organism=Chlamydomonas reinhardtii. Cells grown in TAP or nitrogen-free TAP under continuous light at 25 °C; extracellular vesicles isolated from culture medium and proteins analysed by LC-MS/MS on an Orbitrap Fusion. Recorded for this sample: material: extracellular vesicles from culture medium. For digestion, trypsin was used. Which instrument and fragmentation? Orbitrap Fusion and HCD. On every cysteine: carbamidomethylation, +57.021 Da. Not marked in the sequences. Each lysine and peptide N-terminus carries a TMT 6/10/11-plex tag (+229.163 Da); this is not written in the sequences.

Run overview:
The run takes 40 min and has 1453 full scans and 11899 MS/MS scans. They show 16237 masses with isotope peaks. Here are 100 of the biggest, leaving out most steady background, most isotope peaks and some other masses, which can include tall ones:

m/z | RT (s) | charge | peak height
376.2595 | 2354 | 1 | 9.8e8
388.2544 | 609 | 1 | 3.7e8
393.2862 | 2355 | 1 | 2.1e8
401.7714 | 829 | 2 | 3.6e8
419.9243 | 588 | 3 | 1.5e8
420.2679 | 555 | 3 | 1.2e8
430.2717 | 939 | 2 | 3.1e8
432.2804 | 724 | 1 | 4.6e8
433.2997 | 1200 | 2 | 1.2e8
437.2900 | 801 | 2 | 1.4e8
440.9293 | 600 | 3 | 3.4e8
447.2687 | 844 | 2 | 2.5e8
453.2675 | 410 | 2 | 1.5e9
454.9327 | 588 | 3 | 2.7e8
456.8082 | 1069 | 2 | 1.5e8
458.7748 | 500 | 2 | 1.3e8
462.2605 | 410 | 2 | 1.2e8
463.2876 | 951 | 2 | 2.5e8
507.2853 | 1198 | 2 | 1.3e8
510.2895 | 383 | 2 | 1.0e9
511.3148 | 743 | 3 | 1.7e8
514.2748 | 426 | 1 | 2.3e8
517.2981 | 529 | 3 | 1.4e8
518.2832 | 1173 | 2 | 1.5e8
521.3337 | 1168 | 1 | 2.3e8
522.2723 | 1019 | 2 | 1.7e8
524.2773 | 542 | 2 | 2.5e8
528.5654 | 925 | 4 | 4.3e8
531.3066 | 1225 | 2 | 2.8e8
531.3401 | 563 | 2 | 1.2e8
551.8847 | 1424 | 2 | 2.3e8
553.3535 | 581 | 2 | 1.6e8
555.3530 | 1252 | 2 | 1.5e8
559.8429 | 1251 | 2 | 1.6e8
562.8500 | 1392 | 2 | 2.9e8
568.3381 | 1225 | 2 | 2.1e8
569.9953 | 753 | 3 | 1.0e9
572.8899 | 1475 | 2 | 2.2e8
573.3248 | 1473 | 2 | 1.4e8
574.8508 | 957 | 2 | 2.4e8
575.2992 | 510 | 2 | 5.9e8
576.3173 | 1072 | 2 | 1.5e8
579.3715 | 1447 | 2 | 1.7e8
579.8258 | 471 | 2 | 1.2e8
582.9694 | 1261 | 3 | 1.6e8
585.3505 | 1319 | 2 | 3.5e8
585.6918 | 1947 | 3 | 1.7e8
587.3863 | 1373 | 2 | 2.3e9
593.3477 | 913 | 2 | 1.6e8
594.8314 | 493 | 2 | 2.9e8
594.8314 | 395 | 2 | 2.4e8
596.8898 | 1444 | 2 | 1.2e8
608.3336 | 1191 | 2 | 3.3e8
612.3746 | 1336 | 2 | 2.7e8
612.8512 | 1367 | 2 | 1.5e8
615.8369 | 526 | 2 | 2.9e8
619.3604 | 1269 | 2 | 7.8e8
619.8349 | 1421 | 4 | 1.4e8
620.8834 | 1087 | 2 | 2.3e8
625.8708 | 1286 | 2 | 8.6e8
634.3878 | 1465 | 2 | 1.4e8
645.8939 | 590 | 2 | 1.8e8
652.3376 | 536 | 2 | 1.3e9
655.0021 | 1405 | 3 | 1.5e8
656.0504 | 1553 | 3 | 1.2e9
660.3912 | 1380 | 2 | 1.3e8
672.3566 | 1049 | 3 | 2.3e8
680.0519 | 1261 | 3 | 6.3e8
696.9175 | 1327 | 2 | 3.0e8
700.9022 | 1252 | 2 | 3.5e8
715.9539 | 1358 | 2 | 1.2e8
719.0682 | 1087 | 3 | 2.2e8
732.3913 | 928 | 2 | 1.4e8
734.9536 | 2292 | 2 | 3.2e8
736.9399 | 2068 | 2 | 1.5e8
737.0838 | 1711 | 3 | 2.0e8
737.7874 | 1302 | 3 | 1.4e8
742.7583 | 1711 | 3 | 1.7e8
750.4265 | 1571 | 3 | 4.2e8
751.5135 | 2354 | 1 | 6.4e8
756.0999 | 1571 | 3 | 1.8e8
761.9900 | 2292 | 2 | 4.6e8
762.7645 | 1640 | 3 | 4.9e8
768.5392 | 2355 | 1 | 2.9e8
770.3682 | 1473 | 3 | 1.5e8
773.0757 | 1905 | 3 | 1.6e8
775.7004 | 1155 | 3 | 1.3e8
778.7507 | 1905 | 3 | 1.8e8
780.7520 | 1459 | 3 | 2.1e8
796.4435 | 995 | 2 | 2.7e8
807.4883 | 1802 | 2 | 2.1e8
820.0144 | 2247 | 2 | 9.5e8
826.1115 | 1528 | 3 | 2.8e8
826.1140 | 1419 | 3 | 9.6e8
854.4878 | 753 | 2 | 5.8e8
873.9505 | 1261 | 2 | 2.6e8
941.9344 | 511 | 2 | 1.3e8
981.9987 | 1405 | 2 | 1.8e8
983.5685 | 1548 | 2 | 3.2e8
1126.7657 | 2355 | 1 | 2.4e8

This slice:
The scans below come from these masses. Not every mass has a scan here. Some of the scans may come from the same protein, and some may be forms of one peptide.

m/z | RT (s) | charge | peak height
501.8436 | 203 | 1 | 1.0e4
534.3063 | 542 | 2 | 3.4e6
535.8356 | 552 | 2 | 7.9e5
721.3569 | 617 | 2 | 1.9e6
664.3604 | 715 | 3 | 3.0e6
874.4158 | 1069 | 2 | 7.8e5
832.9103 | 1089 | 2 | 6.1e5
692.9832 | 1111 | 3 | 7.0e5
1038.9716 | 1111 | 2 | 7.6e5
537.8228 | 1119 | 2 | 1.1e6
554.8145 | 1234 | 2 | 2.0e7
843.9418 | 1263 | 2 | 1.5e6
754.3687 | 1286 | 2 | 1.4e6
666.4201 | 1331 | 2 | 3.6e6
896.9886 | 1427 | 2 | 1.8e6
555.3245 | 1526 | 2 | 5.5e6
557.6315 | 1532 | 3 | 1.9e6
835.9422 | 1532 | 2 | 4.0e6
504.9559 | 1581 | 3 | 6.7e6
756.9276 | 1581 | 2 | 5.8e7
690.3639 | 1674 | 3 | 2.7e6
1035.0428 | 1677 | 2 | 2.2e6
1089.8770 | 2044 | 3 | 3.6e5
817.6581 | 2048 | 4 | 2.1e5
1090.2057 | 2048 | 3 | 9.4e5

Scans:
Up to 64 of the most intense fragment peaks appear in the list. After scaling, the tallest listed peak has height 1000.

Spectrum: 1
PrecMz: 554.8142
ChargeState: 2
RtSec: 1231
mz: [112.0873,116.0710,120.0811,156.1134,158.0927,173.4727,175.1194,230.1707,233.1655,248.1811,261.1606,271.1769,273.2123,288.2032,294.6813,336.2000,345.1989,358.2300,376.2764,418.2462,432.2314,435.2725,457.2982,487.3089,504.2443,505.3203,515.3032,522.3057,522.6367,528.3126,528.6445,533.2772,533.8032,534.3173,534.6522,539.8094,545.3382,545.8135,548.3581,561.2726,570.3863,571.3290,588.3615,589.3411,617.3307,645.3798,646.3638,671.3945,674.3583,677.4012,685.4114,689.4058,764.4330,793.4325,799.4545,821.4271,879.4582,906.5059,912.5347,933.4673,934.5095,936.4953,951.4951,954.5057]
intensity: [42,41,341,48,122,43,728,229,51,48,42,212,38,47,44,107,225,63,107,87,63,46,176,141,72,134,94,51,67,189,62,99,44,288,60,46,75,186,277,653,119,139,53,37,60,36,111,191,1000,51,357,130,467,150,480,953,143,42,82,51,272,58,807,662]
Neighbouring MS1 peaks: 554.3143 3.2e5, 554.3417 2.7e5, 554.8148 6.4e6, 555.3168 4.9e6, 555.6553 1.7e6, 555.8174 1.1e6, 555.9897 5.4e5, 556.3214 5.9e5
Peptide call: DSELFLR - 0.99
Assignments:
  112.0873 imm. R-NH3
  120.0811 imm. F
  158.0927 y1-NH3
  175.1194 y1
  230.1707 whole tag
  233.1655 LF-CO internal
  261.1606 LF internal
  271.1769 y2-NH3
  288.2032 y2
  345.1989 b1
  418.2462 y3-NH3
  432.2314 b2
  435.2725 y3
  533.2772 a3
  545.8135 prec-H2O²⁺
  548.3581 y4
  561.2726 b3
  646.3638 a4
  674.3583 b4
  677.4012 y5
  764.4330 y6
  793.4325 a5
  821.4271 b5
  934.5095 b6

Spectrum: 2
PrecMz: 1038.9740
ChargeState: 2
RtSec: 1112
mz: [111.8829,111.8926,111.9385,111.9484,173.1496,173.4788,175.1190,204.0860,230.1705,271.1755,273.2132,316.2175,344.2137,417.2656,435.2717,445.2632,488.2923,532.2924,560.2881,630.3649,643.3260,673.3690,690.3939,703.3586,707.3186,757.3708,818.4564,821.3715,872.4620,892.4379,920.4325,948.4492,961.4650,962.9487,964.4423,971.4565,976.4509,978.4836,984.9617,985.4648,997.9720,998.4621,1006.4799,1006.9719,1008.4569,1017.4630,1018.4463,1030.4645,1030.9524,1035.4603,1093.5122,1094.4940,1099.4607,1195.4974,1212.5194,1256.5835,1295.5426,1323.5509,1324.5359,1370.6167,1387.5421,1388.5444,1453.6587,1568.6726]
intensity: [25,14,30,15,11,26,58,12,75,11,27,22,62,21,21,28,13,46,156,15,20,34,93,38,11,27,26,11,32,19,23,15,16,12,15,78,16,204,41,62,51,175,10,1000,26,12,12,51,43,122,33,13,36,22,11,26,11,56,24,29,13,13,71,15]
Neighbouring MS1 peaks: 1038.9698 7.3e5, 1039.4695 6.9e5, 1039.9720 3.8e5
Peptide call: NTDM[Oxidation]NYDCQPGTFLR - 0.99
Assignments:
  175.1190 y1
  230.1705 whole tag
  271.1755 y2-NH3
  316.2175 a1
  344.2137 b1
  417.2656 a2
  435.2717 y3
  445.2632 b2
  532.2924 a3
  560.2881 b3
  643.3260 b4-CH4SO
  673.3690 y6-NH3
  690.3939 y6
  707.3186 b4
  757.3708 b5-CH4SO
  818.4564 y7
  821.3715 b5
  920.4325 b6-CH4SO
  961.4650 y8-NH3
  978.4836 y8
  1006.9719 prec-CH4SO²⁺
  1030.4645 prec-NH3²⁺
  1035.4603 b7-CH4SO
  1093.5122 y9
  1099.4607 b7
  1195.4974 b8-CH4SO
  1256.5835 y10
  1323.5509 b9-CH4SO
  1370.6167 y11
  1387.5421 b9
  1388.5444 b9 isotope
  1453.6587 y12-CH4SO
  1568.6726 y13-CH4SO

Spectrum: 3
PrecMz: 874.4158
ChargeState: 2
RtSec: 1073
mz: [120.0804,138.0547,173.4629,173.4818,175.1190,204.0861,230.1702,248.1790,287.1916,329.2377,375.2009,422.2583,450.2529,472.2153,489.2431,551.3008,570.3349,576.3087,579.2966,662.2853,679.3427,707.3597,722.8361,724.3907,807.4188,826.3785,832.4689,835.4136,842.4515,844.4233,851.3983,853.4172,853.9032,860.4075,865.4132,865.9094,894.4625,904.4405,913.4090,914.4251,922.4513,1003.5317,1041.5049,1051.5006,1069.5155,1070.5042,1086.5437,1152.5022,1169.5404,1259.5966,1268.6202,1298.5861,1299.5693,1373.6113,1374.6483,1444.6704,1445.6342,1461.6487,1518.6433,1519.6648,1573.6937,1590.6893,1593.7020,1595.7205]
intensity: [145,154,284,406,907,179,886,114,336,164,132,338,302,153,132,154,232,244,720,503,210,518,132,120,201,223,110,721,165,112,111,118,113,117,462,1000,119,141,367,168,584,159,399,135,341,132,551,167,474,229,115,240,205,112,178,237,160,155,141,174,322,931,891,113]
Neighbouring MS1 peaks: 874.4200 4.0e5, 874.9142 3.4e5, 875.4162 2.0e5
Peptide call: GYEQQSFW[Trp->Kynurenin]NAER - 0.90
Assignments:
  120.0804 imm. F
  175.1190 y1
  230.1702 whole tag
  287.1916 b1
  375.2009 y3
  422.2583 a2
  450.2529 b2
  472.2153 y4-NH3
  489.2431 y4
  551.3008 a3
  579.2966 b3
  662.2853 y5-NH3
  707.3597 b4
  807.4188 a5
  826.3785 y6
  835.4136 b5
  865.4132 prec-H2O²⁺
  865.9094 prec-NH3²⁺
  904.4405 b6-H2O
  913.4090 y7
  922.4513 b6
  1051.5006 b7-H2O
  1069.5155 b7
  1152.5022 y9-NH3
  1169.5404 y9
  1259.5966 b8
  1298.5861 y10
  1373.6113 b9
  1444.6704 b10
  1461.6487 y11
  1573.6937 b11

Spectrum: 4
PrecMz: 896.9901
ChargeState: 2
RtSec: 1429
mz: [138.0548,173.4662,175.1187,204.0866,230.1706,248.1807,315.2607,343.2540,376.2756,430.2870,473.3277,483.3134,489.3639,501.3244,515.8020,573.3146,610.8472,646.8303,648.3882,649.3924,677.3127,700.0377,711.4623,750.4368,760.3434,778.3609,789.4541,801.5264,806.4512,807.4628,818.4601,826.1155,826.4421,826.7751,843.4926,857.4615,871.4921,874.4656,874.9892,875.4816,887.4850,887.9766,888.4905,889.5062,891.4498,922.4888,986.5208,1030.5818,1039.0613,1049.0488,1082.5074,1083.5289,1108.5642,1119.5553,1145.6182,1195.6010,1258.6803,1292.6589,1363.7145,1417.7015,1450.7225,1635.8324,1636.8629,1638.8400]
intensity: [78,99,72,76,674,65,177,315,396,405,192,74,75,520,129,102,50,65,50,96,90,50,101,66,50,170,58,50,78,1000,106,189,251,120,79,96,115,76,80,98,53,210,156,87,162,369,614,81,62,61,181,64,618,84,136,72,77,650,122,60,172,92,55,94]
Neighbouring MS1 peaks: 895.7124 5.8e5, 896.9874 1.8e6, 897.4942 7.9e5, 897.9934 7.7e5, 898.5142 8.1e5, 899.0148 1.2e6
Peptide call: LSAPLCN[Deamidated]GTCLK - 0.99
Assignments:
  230.1706 whole tag
  315.2607 a1
  343.2540 b1
  376.2756 y1
  430.2870 b2
  473.3277 a3
  483.3134 b3-H2O
  489.3639 y2
  501.3244 b3
  646.8303 y9²⁺
  649.3924 y3
  711.4623 b5
  750.4368 y4
  789.4541 y5-H2O
  807.4628 y5
  843.4926 a6
  871.4921 b6
  887.9766 prec-H2O²⁺
  922.4888 y6
  986.5208 b7
  1082.5074 y7
  1195.6010 y8
  1292.6589 y9
  1417.7015 b11
  1450.7225 y11

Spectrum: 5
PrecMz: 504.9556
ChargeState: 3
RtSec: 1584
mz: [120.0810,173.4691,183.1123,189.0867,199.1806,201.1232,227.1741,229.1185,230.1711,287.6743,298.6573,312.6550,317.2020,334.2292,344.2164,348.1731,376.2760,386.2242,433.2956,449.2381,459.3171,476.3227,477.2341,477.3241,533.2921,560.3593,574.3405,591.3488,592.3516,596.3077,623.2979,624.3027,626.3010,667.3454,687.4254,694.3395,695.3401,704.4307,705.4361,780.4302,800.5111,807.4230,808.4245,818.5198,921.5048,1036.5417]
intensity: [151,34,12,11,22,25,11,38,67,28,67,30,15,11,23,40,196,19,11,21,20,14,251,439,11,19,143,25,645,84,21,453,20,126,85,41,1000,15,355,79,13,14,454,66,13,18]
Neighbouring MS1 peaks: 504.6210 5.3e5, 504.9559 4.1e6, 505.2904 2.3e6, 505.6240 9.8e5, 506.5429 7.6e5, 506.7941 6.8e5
Peptide call: SCFAILDTK - 0.99
Assignments:
  120.0810 imm. F
  199.1806 IL-CO internal
  201.1232 LD-CO internal
  227.1741 IL internal
  229.1185 LD internal
  230.1711 whole tag
  287.6743 y3-H2O²⁺
  317.2020 b1
  344.2164 y4-H2O²⁺
  376.2760 y1
  449.2381 a2
  459.3171 y2-H2O
  477.2341 b2
  477.3241 y2
  574.3405 y3-H2O
  592.3516 y3
  596.3077 a3
  624.3027 b3
  667.3454 a4
  687.4254 y4-H2O
  695.3401 b4
  705.4361 y4
  780.4302 a5
  800.5111 y5-H2O
  808.4245 b5
  818.5198 y5
  921.5048 b6
  1036.5417 b7

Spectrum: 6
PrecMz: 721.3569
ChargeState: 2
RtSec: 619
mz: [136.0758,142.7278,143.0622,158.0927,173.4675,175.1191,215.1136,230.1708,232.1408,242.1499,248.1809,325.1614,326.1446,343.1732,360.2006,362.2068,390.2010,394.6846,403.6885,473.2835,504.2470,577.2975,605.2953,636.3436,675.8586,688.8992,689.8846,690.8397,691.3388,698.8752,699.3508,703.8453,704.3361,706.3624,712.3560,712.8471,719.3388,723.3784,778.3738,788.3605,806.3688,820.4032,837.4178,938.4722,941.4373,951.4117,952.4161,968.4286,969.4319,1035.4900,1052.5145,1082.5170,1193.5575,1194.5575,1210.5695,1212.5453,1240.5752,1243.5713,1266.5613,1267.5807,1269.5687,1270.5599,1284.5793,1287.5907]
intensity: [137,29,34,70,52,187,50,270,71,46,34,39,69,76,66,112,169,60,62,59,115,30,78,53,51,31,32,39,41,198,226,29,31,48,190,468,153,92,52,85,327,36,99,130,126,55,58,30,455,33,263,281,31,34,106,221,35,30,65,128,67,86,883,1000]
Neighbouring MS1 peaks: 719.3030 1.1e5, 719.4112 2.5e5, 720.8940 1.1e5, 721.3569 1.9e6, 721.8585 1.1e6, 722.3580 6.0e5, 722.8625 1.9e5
Peptide call: CNTNSYLQGR - 0.99
Assignments:
  136.0758 imm. Y
  158.0927 y1-NH3
  175.1191 y1
  215.1136 y2-NH3
  230.1708 whole tag
  232.1408 y2
  242.1499 LQ internal
  343.1732 y3-NH3
  360.2006 y3
  362.2068 a1
  390.2010 b1
  473.2835 y4
  504.2470 b2
  577.2975 a3
  605.2953 b3
  636.3436 y5
  691.3388 a4
  712.3560 prec-H2O²⁺
  712.8471 prec-NH3²⁺
  719.3388 b4
  723.3784 y6
  778.3738 a5
  788.3605 b5-H2O
  806.3688 b5
  820.4032 y7-NH3
  837.4178 y7
  938.4722 y8
  941.4373 a6
  951.4117 b6-H2O
  952.4161 b6-NH3
  969.4319 b6
  1035.4900 y9-NH3
  1052.5145 y9
  1082.5170 b7
  1193.5575 b8-NH3
  1194.5575 b8-NH3 isotope
  1210.5695 b8

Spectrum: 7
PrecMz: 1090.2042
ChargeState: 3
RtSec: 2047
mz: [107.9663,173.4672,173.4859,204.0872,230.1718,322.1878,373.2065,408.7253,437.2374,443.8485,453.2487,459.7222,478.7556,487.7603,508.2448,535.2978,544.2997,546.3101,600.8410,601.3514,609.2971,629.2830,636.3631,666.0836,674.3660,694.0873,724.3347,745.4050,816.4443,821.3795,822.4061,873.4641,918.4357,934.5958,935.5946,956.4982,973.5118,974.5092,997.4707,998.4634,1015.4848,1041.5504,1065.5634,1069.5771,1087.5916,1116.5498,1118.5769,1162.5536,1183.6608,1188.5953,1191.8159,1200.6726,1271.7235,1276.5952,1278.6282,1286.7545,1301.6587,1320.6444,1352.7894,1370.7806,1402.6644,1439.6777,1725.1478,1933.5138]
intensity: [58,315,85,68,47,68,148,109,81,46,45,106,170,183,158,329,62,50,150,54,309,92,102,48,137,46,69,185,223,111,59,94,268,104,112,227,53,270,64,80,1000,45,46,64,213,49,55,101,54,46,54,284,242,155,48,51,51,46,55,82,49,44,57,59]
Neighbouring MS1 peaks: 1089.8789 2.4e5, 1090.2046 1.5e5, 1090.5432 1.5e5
Peptide call: GTSAQAAGTLLAVDDDLYNFPPPDGTEFR via the M+1 peak - 0.99
Assignments:
  230.1718 whole tag
  322.1878 y2
  459.7222 y8²⁺
  508.2448 y9²⁺
  546.3101 b4
  609.2971 y5
  674.3660 b5
  724.3347 y6
  745.4050 b6
  816.4443 b7
  821.3795 y7
  873.4641 b8
  918.4357 y8
  956.4982 b9-H2O
  974.5092 b9
  997.4707 y9-H2O
  998.4634 y9-NH3
  1015.4848 y9
  1069.5771 b10-H2O
  1087.5916 b10
  1162.5536 y10
  1183.6608 b11-NH3
  1200.6726 b11
  1271.7235 b12
  1276.5952 y11
  1352.7894 b13-H2O
  1370.7806 b13
  1439.6777 y12

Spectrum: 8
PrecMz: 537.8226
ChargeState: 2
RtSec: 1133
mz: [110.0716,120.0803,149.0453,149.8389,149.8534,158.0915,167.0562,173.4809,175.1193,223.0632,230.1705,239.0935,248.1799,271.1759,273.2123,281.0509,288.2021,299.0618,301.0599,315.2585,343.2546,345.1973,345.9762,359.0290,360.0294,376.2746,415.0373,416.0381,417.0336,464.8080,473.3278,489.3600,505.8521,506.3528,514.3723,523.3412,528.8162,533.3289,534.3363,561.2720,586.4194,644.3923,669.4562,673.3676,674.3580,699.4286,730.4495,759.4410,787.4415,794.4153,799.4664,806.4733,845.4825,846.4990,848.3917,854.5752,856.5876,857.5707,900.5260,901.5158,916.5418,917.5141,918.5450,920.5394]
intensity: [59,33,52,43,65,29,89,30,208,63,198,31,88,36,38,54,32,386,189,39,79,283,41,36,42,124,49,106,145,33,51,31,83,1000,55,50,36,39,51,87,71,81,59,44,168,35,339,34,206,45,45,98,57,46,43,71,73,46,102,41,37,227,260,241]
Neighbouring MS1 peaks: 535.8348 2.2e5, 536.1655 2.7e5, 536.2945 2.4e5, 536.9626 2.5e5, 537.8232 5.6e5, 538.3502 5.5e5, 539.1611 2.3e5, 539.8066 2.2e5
Peptide call: DSELLLR - 0.85
Assignments:
  158.0915 y1-NH3
  175.1193 y1
  230.1705 whole tag
  271.1759 y2-NH3
  288.2021 y2
  345.1973 b1
  514.3723 y4
  528.8162 prec-H2O²⁺
  561.2720 b3
  674.3580 b4
  730.4495 y6
  759.4410 a5
  787.4415 b5
  900.5260 b6

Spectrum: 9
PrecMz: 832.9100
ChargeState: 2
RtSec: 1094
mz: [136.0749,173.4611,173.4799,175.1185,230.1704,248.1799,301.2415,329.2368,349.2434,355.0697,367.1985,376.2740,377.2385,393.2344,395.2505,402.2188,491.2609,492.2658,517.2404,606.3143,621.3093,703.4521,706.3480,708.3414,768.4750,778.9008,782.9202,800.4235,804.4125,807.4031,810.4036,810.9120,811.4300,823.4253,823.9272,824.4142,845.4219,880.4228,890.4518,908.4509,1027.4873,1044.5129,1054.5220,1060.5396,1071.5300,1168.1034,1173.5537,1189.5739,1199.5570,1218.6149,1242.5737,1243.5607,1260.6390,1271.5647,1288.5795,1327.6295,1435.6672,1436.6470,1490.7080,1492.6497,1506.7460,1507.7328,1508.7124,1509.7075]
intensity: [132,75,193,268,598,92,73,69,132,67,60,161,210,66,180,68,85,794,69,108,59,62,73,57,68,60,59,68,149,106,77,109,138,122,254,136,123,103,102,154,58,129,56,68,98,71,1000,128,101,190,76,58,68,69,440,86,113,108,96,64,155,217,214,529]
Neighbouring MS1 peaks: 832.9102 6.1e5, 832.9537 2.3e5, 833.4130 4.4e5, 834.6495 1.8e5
Peptide call: FN[Deamidated]ESVTYQQYR - 0.99
Assignments:
  136.0749 imm. Y
  175.1185 y1
  230.1704 whole tag
  349.2434 a1
  377.2385 b1
  492.2658 b2
  621.3093 b3
  708.3414 b4
  807.4031 b5
  890.4518 b6-H2O
  908.4509 b6
  1027.4873 y8-NH3
  1044.5129 y8
  1071.5300 b7
  1173.5537 y9
  1271.5647 y10-NH3
  1288.5795 y10
  1327.6295 b9
  1490.7080 b10

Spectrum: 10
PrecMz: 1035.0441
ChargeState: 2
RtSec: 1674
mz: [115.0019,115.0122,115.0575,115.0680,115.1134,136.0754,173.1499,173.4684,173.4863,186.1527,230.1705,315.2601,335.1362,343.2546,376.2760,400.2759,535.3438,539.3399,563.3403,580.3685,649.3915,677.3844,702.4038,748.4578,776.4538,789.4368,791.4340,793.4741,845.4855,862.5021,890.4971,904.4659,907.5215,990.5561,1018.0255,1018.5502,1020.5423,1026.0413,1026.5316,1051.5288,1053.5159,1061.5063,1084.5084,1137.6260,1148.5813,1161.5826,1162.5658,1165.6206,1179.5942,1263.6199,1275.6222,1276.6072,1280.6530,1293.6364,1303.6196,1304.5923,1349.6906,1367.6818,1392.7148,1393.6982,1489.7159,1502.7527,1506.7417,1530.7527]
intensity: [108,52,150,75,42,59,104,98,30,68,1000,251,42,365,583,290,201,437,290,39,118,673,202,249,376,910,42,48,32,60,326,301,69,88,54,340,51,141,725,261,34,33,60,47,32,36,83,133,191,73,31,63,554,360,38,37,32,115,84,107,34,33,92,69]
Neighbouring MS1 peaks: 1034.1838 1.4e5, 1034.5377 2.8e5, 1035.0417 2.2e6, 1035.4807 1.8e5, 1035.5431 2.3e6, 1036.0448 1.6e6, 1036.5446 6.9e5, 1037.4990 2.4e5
Peptide call: LGYNVNQFDSYYK - 0.99
Assignments:
  136.0754 imm. Y
  230.1705 whole tag
  315.2601 a1
  335.1362 GYN internal
  343.2546 b1
  376.2760 y1
  400.2759 b2
  535.3438 a3
  539.3399 y2
  563.3403 b3
  649.3915 a4
  677.3844 b4
  702.4038 y3
  748.4578 a5
  776.4538 b5
  789.4368 y4
  862.5021 a6
  890.4971 b6
  904.4659 y5
  990.5561 a7
  1018.5502 b7
  1026.0413 prec-H2O²⁺
  1026.5316 prec-NH3²⁺
  1051.5288 y6
  1137.6260 a8
  1161.5826 y7-H2O
  1162.5658 y7-NH3
  1165.6206 b8
  1179.5942 y7
  1263.6199 b9-NH3
  1275.6222 y8-H2O
  1276.6072 y8-NH3
  1280.6530 b9
  1293.6364 y8
  1367.6818 b10
  1392.7148 y9
  1489.7159 y10-NH3
  1502.7527 a11
  1506.7417 y10
  1530.7527 b11

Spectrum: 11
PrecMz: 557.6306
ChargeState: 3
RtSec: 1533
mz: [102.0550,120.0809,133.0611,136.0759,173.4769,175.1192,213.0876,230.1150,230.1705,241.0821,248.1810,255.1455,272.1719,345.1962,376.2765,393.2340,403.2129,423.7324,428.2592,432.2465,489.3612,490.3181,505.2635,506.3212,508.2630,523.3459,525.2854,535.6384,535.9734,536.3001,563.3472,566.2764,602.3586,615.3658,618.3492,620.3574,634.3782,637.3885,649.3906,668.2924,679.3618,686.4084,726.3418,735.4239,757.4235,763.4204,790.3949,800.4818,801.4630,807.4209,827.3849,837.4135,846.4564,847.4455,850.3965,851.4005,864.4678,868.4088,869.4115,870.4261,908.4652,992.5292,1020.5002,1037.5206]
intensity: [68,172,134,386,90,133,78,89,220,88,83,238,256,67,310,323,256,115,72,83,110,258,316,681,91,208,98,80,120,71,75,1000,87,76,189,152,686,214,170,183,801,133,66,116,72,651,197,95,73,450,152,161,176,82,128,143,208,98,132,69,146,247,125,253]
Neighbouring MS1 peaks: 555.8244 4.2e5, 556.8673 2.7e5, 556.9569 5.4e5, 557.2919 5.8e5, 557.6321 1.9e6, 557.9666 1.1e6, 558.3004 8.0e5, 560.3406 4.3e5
Peptide call: YLQETQLYMPR - 0.99
Assignments:
  102.0550 imm. E
  136.0759 imm. Y
  175.1192 y1
  230.1150 TQ internal
  230.1705 whole tag
  255.1455 y2-NH3
  272.1719 y2
  393.2340 b1
  403.2129 y3
  506.3212 b2
  566.2764 y4
  634.3782 b3
  679.3618 y5
  735.4239 a4
  763.4204 b4
  790.3949 y6-NH3
  807.4209 y6
  846.4564 b5-H2O
  847.4455 b5-NH3
  864.4678 b5
  908.4652 y7
  992.5292 b6

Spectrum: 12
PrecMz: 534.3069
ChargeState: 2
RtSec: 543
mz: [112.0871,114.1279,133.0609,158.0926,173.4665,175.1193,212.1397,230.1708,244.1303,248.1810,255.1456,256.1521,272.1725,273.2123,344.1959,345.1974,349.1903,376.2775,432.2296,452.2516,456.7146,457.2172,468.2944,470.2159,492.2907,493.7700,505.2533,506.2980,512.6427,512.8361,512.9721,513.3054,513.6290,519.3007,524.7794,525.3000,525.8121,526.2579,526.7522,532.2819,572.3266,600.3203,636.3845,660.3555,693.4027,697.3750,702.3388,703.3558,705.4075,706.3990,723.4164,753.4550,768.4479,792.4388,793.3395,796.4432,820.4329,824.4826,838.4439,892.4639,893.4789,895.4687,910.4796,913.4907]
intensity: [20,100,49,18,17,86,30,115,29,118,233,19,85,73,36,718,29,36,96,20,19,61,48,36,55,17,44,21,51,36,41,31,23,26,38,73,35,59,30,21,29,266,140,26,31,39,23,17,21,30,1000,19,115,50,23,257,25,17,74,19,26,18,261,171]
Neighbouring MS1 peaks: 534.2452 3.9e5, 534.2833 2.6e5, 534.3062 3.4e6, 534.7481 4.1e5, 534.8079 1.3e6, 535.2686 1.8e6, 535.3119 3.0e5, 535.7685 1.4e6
Peptide call: N[Deamidated]SPAPVPR - 0.99
Assignments:
  112.0871 imm. R-NH3
  158.0926 y1-NH3
  175.1193 y1
  230.1708 whole tag
  255.1456 y2-NH3
  272.1725 y2
  345.1974 b1
  432.2296 b2
  468.2944 y4
  525.3000 prec-H2O²⁺
  572.3266 a4
  600.3203 b4
  636.3845 y6
  697.3750 b5
  705.4075 y7-H2O
  723.4164 y7
  768.4479 a6
  796.4432 b6

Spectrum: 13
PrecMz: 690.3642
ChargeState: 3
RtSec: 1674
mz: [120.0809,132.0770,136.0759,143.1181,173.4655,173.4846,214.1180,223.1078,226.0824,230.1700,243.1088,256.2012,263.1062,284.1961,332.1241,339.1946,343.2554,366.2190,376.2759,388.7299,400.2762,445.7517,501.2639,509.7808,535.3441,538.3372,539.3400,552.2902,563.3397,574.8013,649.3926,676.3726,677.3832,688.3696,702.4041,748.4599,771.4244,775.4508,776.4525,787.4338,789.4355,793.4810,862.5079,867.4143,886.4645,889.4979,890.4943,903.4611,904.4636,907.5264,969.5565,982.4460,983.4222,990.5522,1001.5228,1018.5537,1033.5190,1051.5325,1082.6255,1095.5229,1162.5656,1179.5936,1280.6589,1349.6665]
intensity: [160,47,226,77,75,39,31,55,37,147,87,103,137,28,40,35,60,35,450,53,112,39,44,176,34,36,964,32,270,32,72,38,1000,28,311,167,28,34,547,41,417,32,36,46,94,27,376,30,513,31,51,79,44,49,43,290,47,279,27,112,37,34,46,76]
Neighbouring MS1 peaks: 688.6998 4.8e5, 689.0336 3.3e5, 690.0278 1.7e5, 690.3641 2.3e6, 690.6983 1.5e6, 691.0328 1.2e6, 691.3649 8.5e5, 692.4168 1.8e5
The same neutral mass as scan 10, in a different charge state and at about the same time. Shared peaks include scan 10's b9, y1, y2, y3, y4, y5, y6 and y7.
Peptide call: LGYNVNQFDSYYK - 0.99
Assignments:
  120.0809 imm. F
  136.0759 imm. Y
  214.1180 NV internal
  230.1700 whole tag
  243.1088 NQ internal
  343.2554 b1
  376.2759 y1
  400.2762 b2
  535.3441 a3
  539.3400 y2
  563.3397 b3
  649.3926 a4
  677.3832 b4
  702.4041 y3
  748.4599 a5
  771.4244 y4-H2O
  776.4525 b5
  789.4355 y4
  890.4943 b6
  904.4636 y5
  990.5522 a7
  1001.5228 b7-NH3
  1018.5537 b7
  1033.5190 y6-H2O
  1051.5325 y6
  1162.5656 y7-NH3
  1179.5936 y7
  1280.6589 b9
  1349.6665 b10-H2O

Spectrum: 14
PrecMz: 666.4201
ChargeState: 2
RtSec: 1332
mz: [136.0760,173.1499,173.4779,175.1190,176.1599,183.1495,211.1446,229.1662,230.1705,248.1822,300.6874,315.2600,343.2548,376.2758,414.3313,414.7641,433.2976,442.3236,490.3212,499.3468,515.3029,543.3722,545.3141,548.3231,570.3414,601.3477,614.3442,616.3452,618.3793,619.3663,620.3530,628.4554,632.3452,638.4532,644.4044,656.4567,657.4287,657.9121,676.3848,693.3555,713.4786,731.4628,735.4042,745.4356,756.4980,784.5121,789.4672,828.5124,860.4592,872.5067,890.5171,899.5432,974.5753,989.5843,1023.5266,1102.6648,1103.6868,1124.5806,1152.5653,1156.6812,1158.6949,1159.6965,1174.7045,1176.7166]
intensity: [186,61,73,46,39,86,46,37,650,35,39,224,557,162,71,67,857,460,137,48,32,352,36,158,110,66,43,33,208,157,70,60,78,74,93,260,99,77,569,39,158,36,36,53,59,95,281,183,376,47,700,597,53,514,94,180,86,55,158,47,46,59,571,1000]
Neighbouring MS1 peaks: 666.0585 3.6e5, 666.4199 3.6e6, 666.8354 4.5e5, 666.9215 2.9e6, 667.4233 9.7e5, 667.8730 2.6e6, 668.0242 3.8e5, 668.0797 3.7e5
Peptide call: LVTLGADGK - 0.99
Assignments:
  230.1705 whole tag
  315.2600 a1
  343.2548 b1
  376.2758 y1
  414.3313 a2
  433.2976 y2
  442.3236 b2
  543.3722 b3
  548.3231 y3
  601.3477 y4-H2O
  619.3663 y4
  656.4567 b4
  657.9121 prec-NH3²⁺
  676.3848 y5
  713.4786 b5
  784.5121 b6
  789.4672 y6
  872.5067 y7-H2O
  890.5171 y7
  899.5432 b7
  989.5843 y8

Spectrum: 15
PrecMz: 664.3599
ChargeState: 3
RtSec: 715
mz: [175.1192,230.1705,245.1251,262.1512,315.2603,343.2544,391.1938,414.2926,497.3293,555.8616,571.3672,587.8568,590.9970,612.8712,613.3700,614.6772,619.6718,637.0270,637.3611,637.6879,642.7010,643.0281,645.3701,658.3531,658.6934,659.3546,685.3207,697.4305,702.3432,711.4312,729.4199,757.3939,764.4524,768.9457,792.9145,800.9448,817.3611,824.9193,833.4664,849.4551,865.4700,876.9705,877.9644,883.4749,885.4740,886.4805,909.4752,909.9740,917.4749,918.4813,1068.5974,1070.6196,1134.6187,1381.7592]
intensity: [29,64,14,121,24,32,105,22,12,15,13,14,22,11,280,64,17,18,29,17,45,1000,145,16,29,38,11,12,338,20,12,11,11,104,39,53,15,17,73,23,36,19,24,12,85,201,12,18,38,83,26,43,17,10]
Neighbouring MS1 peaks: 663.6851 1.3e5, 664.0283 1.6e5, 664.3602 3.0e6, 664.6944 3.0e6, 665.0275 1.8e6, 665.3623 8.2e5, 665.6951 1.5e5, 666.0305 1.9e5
Peptide call: LAM[Oxidation]QQKDPVDESR - 0.99
Assignments:
  175.1192 y1
  230.1705 whole tag
  245.1251 y2-NH3
  262.1512 y2
  315.2603 a1
  343.2544 b1
  391.1938 y3
  414.2926 b2
  497.3293 b3-CH4SO
  587.8568 b6²⁺
  643.0281 prec-CH4SO³⁺
  645.3701 b7²⁺
  658.3531 prec-H2O³⁺
  658.6934 prec-H2O³⁺ isotope
  685.3207 y6-NH3
  702.3432 y6
  792.9145 y12-CH4SO²⁺
  800.9448 b10²⁺
  824.9193 y12²⁺
  865.4700 b11²⁺

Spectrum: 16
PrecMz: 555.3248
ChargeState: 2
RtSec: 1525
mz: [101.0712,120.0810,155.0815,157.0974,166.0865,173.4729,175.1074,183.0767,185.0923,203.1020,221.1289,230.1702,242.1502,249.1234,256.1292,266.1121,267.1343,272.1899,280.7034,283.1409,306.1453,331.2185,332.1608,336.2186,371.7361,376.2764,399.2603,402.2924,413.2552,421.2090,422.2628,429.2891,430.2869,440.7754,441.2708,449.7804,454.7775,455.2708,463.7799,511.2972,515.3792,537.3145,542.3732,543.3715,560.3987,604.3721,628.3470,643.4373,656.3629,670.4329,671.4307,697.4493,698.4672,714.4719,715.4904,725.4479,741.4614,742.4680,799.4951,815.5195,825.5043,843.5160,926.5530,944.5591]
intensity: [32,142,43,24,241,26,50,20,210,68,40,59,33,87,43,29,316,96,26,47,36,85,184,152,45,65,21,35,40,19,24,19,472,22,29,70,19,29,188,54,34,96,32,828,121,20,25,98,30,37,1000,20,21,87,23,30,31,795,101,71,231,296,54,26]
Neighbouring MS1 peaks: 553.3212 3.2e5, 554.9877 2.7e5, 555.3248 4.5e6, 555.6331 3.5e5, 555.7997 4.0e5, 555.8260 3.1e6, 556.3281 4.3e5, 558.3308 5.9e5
Peptide call: TVLQATTF - 0.99
Assignments:
  101.0712 imm. Q
  120.0810 imm. F
  166.0865 y1
  175.1074 TT-CO internal
  185.0923 TT-H2O internal
  203.1020 TT internal
  230.1702 whole tag
  242.1502 LQ internal
  249.1234 y2-H2O
  267.1343 y2
  331.2185 b1
  402.2924 a2
  421.2090 y4-H2O
  430.2869 b2
  515.3792 a3
  543.3715 b3
  643.4373 a4
  671.4307 b4
  714.4719 a5
  725.4479 b5-NH3
  742.4680 b5
  815.5195 a6
  825.5043 b6-H2O
  843.5160 b6
  926.5530 b7-H2O
  944.5591 b7

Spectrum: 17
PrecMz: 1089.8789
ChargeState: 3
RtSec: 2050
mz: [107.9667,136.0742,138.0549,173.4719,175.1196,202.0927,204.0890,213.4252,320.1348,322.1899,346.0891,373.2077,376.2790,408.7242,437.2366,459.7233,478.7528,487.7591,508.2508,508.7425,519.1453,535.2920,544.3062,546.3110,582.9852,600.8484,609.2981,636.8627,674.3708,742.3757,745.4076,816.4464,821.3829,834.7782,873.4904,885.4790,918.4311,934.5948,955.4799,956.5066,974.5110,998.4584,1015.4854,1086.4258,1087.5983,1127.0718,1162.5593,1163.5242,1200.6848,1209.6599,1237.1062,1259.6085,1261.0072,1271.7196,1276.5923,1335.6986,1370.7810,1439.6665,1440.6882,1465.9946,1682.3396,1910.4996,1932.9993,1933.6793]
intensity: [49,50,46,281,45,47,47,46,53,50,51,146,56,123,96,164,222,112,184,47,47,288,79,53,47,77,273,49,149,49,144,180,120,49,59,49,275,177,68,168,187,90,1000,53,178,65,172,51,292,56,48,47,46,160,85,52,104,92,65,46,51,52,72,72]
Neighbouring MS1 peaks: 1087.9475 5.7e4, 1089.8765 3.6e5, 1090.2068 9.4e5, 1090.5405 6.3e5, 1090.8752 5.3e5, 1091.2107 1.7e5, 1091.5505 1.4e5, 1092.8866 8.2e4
Peptide call: GTSAQAAGTLLAVDDDLYNFPPPDGTEFR - 0.90
Assignments:
  136.0742 imm. Y
  175.1196 y1
  322.1899 y2
  346.0891 DDD internal
  459.7233 y8²⁺
  508.2508 y9²⁺
  546.3110 b4
  609.2981 y5
  674.3708 b5
  745.4076 b6
  816.4464 b7
  821.3829 y7
  918.4311 y8
  956.5066 b9-H2O
  974.5110 b9
  998.4584 y9-NH3
  1015.4854 y9
  1087.5983 b10
  1162.5593 y10
  1200.6848 b11
  1271.7196 b12
  1276.5923 y11
  1370.7810 b13
  1439.6665 y12
  1440.6882 y27²⁺

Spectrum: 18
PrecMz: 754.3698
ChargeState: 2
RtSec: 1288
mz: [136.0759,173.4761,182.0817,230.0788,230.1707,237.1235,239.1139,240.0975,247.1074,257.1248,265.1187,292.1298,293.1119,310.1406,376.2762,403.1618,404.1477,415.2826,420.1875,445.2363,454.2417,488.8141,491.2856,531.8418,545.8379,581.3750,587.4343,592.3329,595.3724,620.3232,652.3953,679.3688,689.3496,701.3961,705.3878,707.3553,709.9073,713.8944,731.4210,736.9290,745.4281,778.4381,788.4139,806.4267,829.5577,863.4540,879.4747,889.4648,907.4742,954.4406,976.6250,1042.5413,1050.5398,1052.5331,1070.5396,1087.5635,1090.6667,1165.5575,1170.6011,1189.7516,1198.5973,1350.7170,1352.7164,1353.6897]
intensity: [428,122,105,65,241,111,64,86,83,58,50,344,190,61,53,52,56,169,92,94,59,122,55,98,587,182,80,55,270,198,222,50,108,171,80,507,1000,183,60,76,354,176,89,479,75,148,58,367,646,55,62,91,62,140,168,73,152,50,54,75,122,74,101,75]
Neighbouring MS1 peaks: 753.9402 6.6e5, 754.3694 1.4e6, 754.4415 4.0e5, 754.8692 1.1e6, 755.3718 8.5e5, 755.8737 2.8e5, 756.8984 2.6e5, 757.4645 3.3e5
Peptide call: FNESVTYQQY - 0.99
Assignments:
  136.0759 imm. Y
  182.0817 y1
  230.1707 whole tag
  292.1298 y2-H2O
  293.1119 y2-NH3
  310.1406 y2
  420.1875 y3-H2O
  491.2856 b2
  592.3329 a3
  620.3232 b3
  689.3496 b4-H2O
  707.3553 b4
  788.4139 b5-H2O
  806.4267 b5
  879.4747 a6
  889.4648 b6-H2O
  907.4742 b6
  1042.5413 a7
  1052.5331 b7-H2O
  1070.5396 b7
  1170.6011 a8
  1198.5973 b8

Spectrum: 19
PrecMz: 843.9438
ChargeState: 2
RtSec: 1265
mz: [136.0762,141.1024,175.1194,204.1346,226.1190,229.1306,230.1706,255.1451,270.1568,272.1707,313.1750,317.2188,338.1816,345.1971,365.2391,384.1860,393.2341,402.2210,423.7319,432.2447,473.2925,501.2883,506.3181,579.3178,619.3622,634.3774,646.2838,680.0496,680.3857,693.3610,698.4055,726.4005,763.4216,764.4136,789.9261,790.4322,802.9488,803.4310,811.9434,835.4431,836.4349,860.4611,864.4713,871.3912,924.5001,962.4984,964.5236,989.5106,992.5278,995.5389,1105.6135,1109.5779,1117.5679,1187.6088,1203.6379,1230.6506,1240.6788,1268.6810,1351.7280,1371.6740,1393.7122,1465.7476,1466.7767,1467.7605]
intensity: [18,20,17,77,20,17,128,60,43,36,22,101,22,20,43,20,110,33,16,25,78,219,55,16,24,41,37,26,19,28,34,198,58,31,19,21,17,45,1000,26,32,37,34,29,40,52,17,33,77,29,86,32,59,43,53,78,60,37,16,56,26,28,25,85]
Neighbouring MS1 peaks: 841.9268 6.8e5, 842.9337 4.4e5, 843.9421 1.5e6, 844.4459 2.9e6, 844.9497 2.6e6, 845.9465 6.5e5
Relative to scan 11, the neutral mass is about 16.00 Da heavier. Shared peaks include that scan's b1, b2, b3, b4, b5, b6, y1 and y2.
Peptide call: YLQETQLYM[Oxidation]PR - 0.99
Assignments:
  136.0762 imm. Y
  175.1194 y1
  230.1706 whole tag
  255.1451 y2-NH3
  272.1707 y2
  365.2391 a1
  393.2341 b1
  506.3181 b2
  634.3774 b3
  763.4216 b4
  811.9434 prec-CH4SO²⁺
  860.4611 y7-CH4SO
  864.4713 b5
  989.5106 y8-CH4SO
  992.5278 b6
  1105.6135 b7
  1117.5679 y9-CH4SO
  1230.6506 y10-CH4SO
  1240.6788 a8
  1268.6810 b8

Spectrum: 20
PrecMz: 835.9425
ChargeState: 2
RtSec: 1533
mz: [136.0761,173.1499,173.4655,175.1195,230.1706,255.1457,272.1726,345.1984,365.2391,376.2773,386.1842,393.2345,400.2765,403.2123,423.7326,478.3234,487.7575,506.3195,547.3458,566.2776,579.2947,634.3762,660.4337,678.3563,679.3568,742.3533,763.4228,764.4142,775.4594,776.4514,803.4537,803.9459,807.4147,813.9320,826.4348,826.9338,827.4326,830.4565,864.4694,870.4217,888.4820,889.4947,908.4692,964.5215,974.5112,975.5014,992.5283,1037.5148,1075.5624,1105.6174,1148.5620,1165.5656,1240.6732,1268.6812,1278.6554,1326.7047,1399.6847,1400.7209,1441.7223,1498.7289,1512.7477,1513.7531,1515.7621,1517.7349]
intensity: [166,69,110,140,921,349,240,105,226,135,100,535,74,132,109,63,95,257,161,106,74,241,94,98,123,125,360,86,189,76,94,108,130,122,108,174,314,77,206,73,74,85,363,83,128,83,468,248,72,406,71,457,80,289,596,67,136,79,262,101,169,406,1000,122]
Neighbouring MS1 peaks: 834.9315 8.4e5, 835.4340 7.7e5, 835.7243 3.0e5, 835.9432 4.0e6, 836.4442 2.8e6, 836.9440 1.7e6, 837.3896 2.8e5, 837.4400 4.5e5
The same neutral mass as scan 11, in a different charge state and at about the same time. Shared peaks include scan 11's b6, y1, y2, y3, y4, y5, y6 and y7.
Peptide call: YLQETQLYMPR - 0.99
Assignments:
  136.0761 imm. Y
  175.1195 y1
  230.1706 whole tag
  255.1457 y2-NH3
  272.1726 y2
  365.2391 a1
  386.1842 y3-NH3
  393.2345 b1
  403.2123 y3
  478.3234 a2
  506.3195 b2
  566.2776 y4
  634.3762 b3
  679.3568 y5
  763.4228 b4
  807.4147 y6
  826.9338 prec-H2O²⁺
  827.4326 prec-NH3²⁺
  864.4694 b5
  908.4692 y7
  974.5112 b6-H2O
  975.5014 b6-NH3
  992.5283 b6
  1037.5148 y8
  1105.6174 b7
  1165.5656 y9
  1240.6732 a8
  1268.6812 b8
  1278.6554 y10

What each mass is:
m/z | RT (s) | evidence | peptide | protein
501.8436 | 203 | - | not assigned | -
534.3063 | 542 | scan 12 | N[Deamidated]SPAPVPR | Uncharacterized protein (A0A2K3CXM6)
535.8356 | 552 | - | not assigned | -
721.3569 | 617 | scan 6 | CNTNSYLQGR | a variant or close relative of Uncharacterized protein (A0A2K3CXM6)
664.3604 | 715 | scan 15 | LAM[Oxidation]QQKDPVDESR | Uncharacterized protein (A0A2K3DP61)
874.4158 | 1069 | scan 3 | GYEQQSFW[Trp->Kynurenin]NAER | Uncharacterized protein (A0A2K3CXM6)
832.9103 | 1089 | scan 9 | FN[Deamidated]ESVTYQQYR | Uncharacterized protein (A0A2K3DP61)
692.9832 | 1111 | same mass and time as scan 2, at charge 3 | NTDM[Oxidation]NYDCQPGTFLR | a variant or close relative of Uncharacterized protein (A0A2K3CXM6)
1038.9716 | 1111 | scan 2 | NTDM[Oxidation]NYDCQPGTFLR | a variant or close relative of Uncharacterized protein (A0A2K3CXM6)
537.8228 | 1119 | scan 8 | DSELLLR | Uncharacterized protein (A0A2K3CXM6)
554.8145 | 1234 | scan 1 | DSELFLR | a variant or close relative of Uncharacterized protein (A0A2K3CXM6)
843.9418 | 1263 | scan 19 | YLQETQLYM[Oxidation]PR | Uncharacterized protein (A0A2K3DP61)
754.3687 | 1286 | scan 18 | FNESVTYQQY | Uncharacterized protein (A0A2K3DP61)
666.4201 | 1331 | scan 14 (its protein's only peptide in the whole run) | LVTLGADGK | DIC5 (rests on one peptide)
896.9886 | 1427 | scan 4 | LSAPLCN[Deamidated]GTCLK | Uncharacterized protein (A0A2K3CXM6)
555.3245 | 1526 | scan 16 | TVLQATTF | Uncharacterized protein (A0A2K3CXM6)
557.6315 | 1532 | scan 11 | YLQETQLYMPR | Uncharacterized protein (A0A2K3DP61)
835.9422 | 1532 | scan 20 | YLQETQLYMPR | Uncharacterized protein (A0A2K3DP61)
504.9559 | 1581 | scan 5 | SCFAILDTK | Uncharacterized protein (A0A2K3CXM6)
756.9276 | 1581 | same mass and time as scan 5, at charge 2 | SCFAILDTK | Uncharacterized protein (A0A2K3CXM6)
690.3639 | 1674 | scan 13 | LGYNVNQFDSYYK | Uncharacterized protein (A0A2K3DP61)
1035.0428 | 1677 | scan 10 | LGYNVNQFDSYYK | Uncharacterized protein (A0A2K3DP61)
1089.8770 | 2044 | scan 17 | GTSAQAAGTLLAVDDDLYNFPPPDGTEFR | Uncharacterized protein (A0A2K3CXM6)
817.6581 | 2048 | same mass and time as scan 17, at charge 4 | GTSAQAAGTLLAVDDDLYNFPPPDGTEFR | Uncharacterized protein (A0A2K3CXM6)
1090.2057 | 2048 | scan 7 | GTSAQAAGTLLAVDDDLYNFPPPDGTEFR via the M+1 peak | Uncharacterized protein (A0A2K3CXM6)

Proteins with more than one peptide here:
- Scans 1, 2, 3, 4, 5, 6, 7, 8, 12, 16 and 17: 10 peptides of Uncharacterized protein (CHLRE_14g616700v5, A0A2K3CXM6) or of its close relatives.
- Scans 9, 10, 11, 13, 15, 18, 19 and 20: 5 peptides of Uncharacterized protein (CHLRE_06g278212v5, A0A2K3DP61). These scans cover residues 110-120, 381-393, 664-676 and 753-763 of its 1225 residues.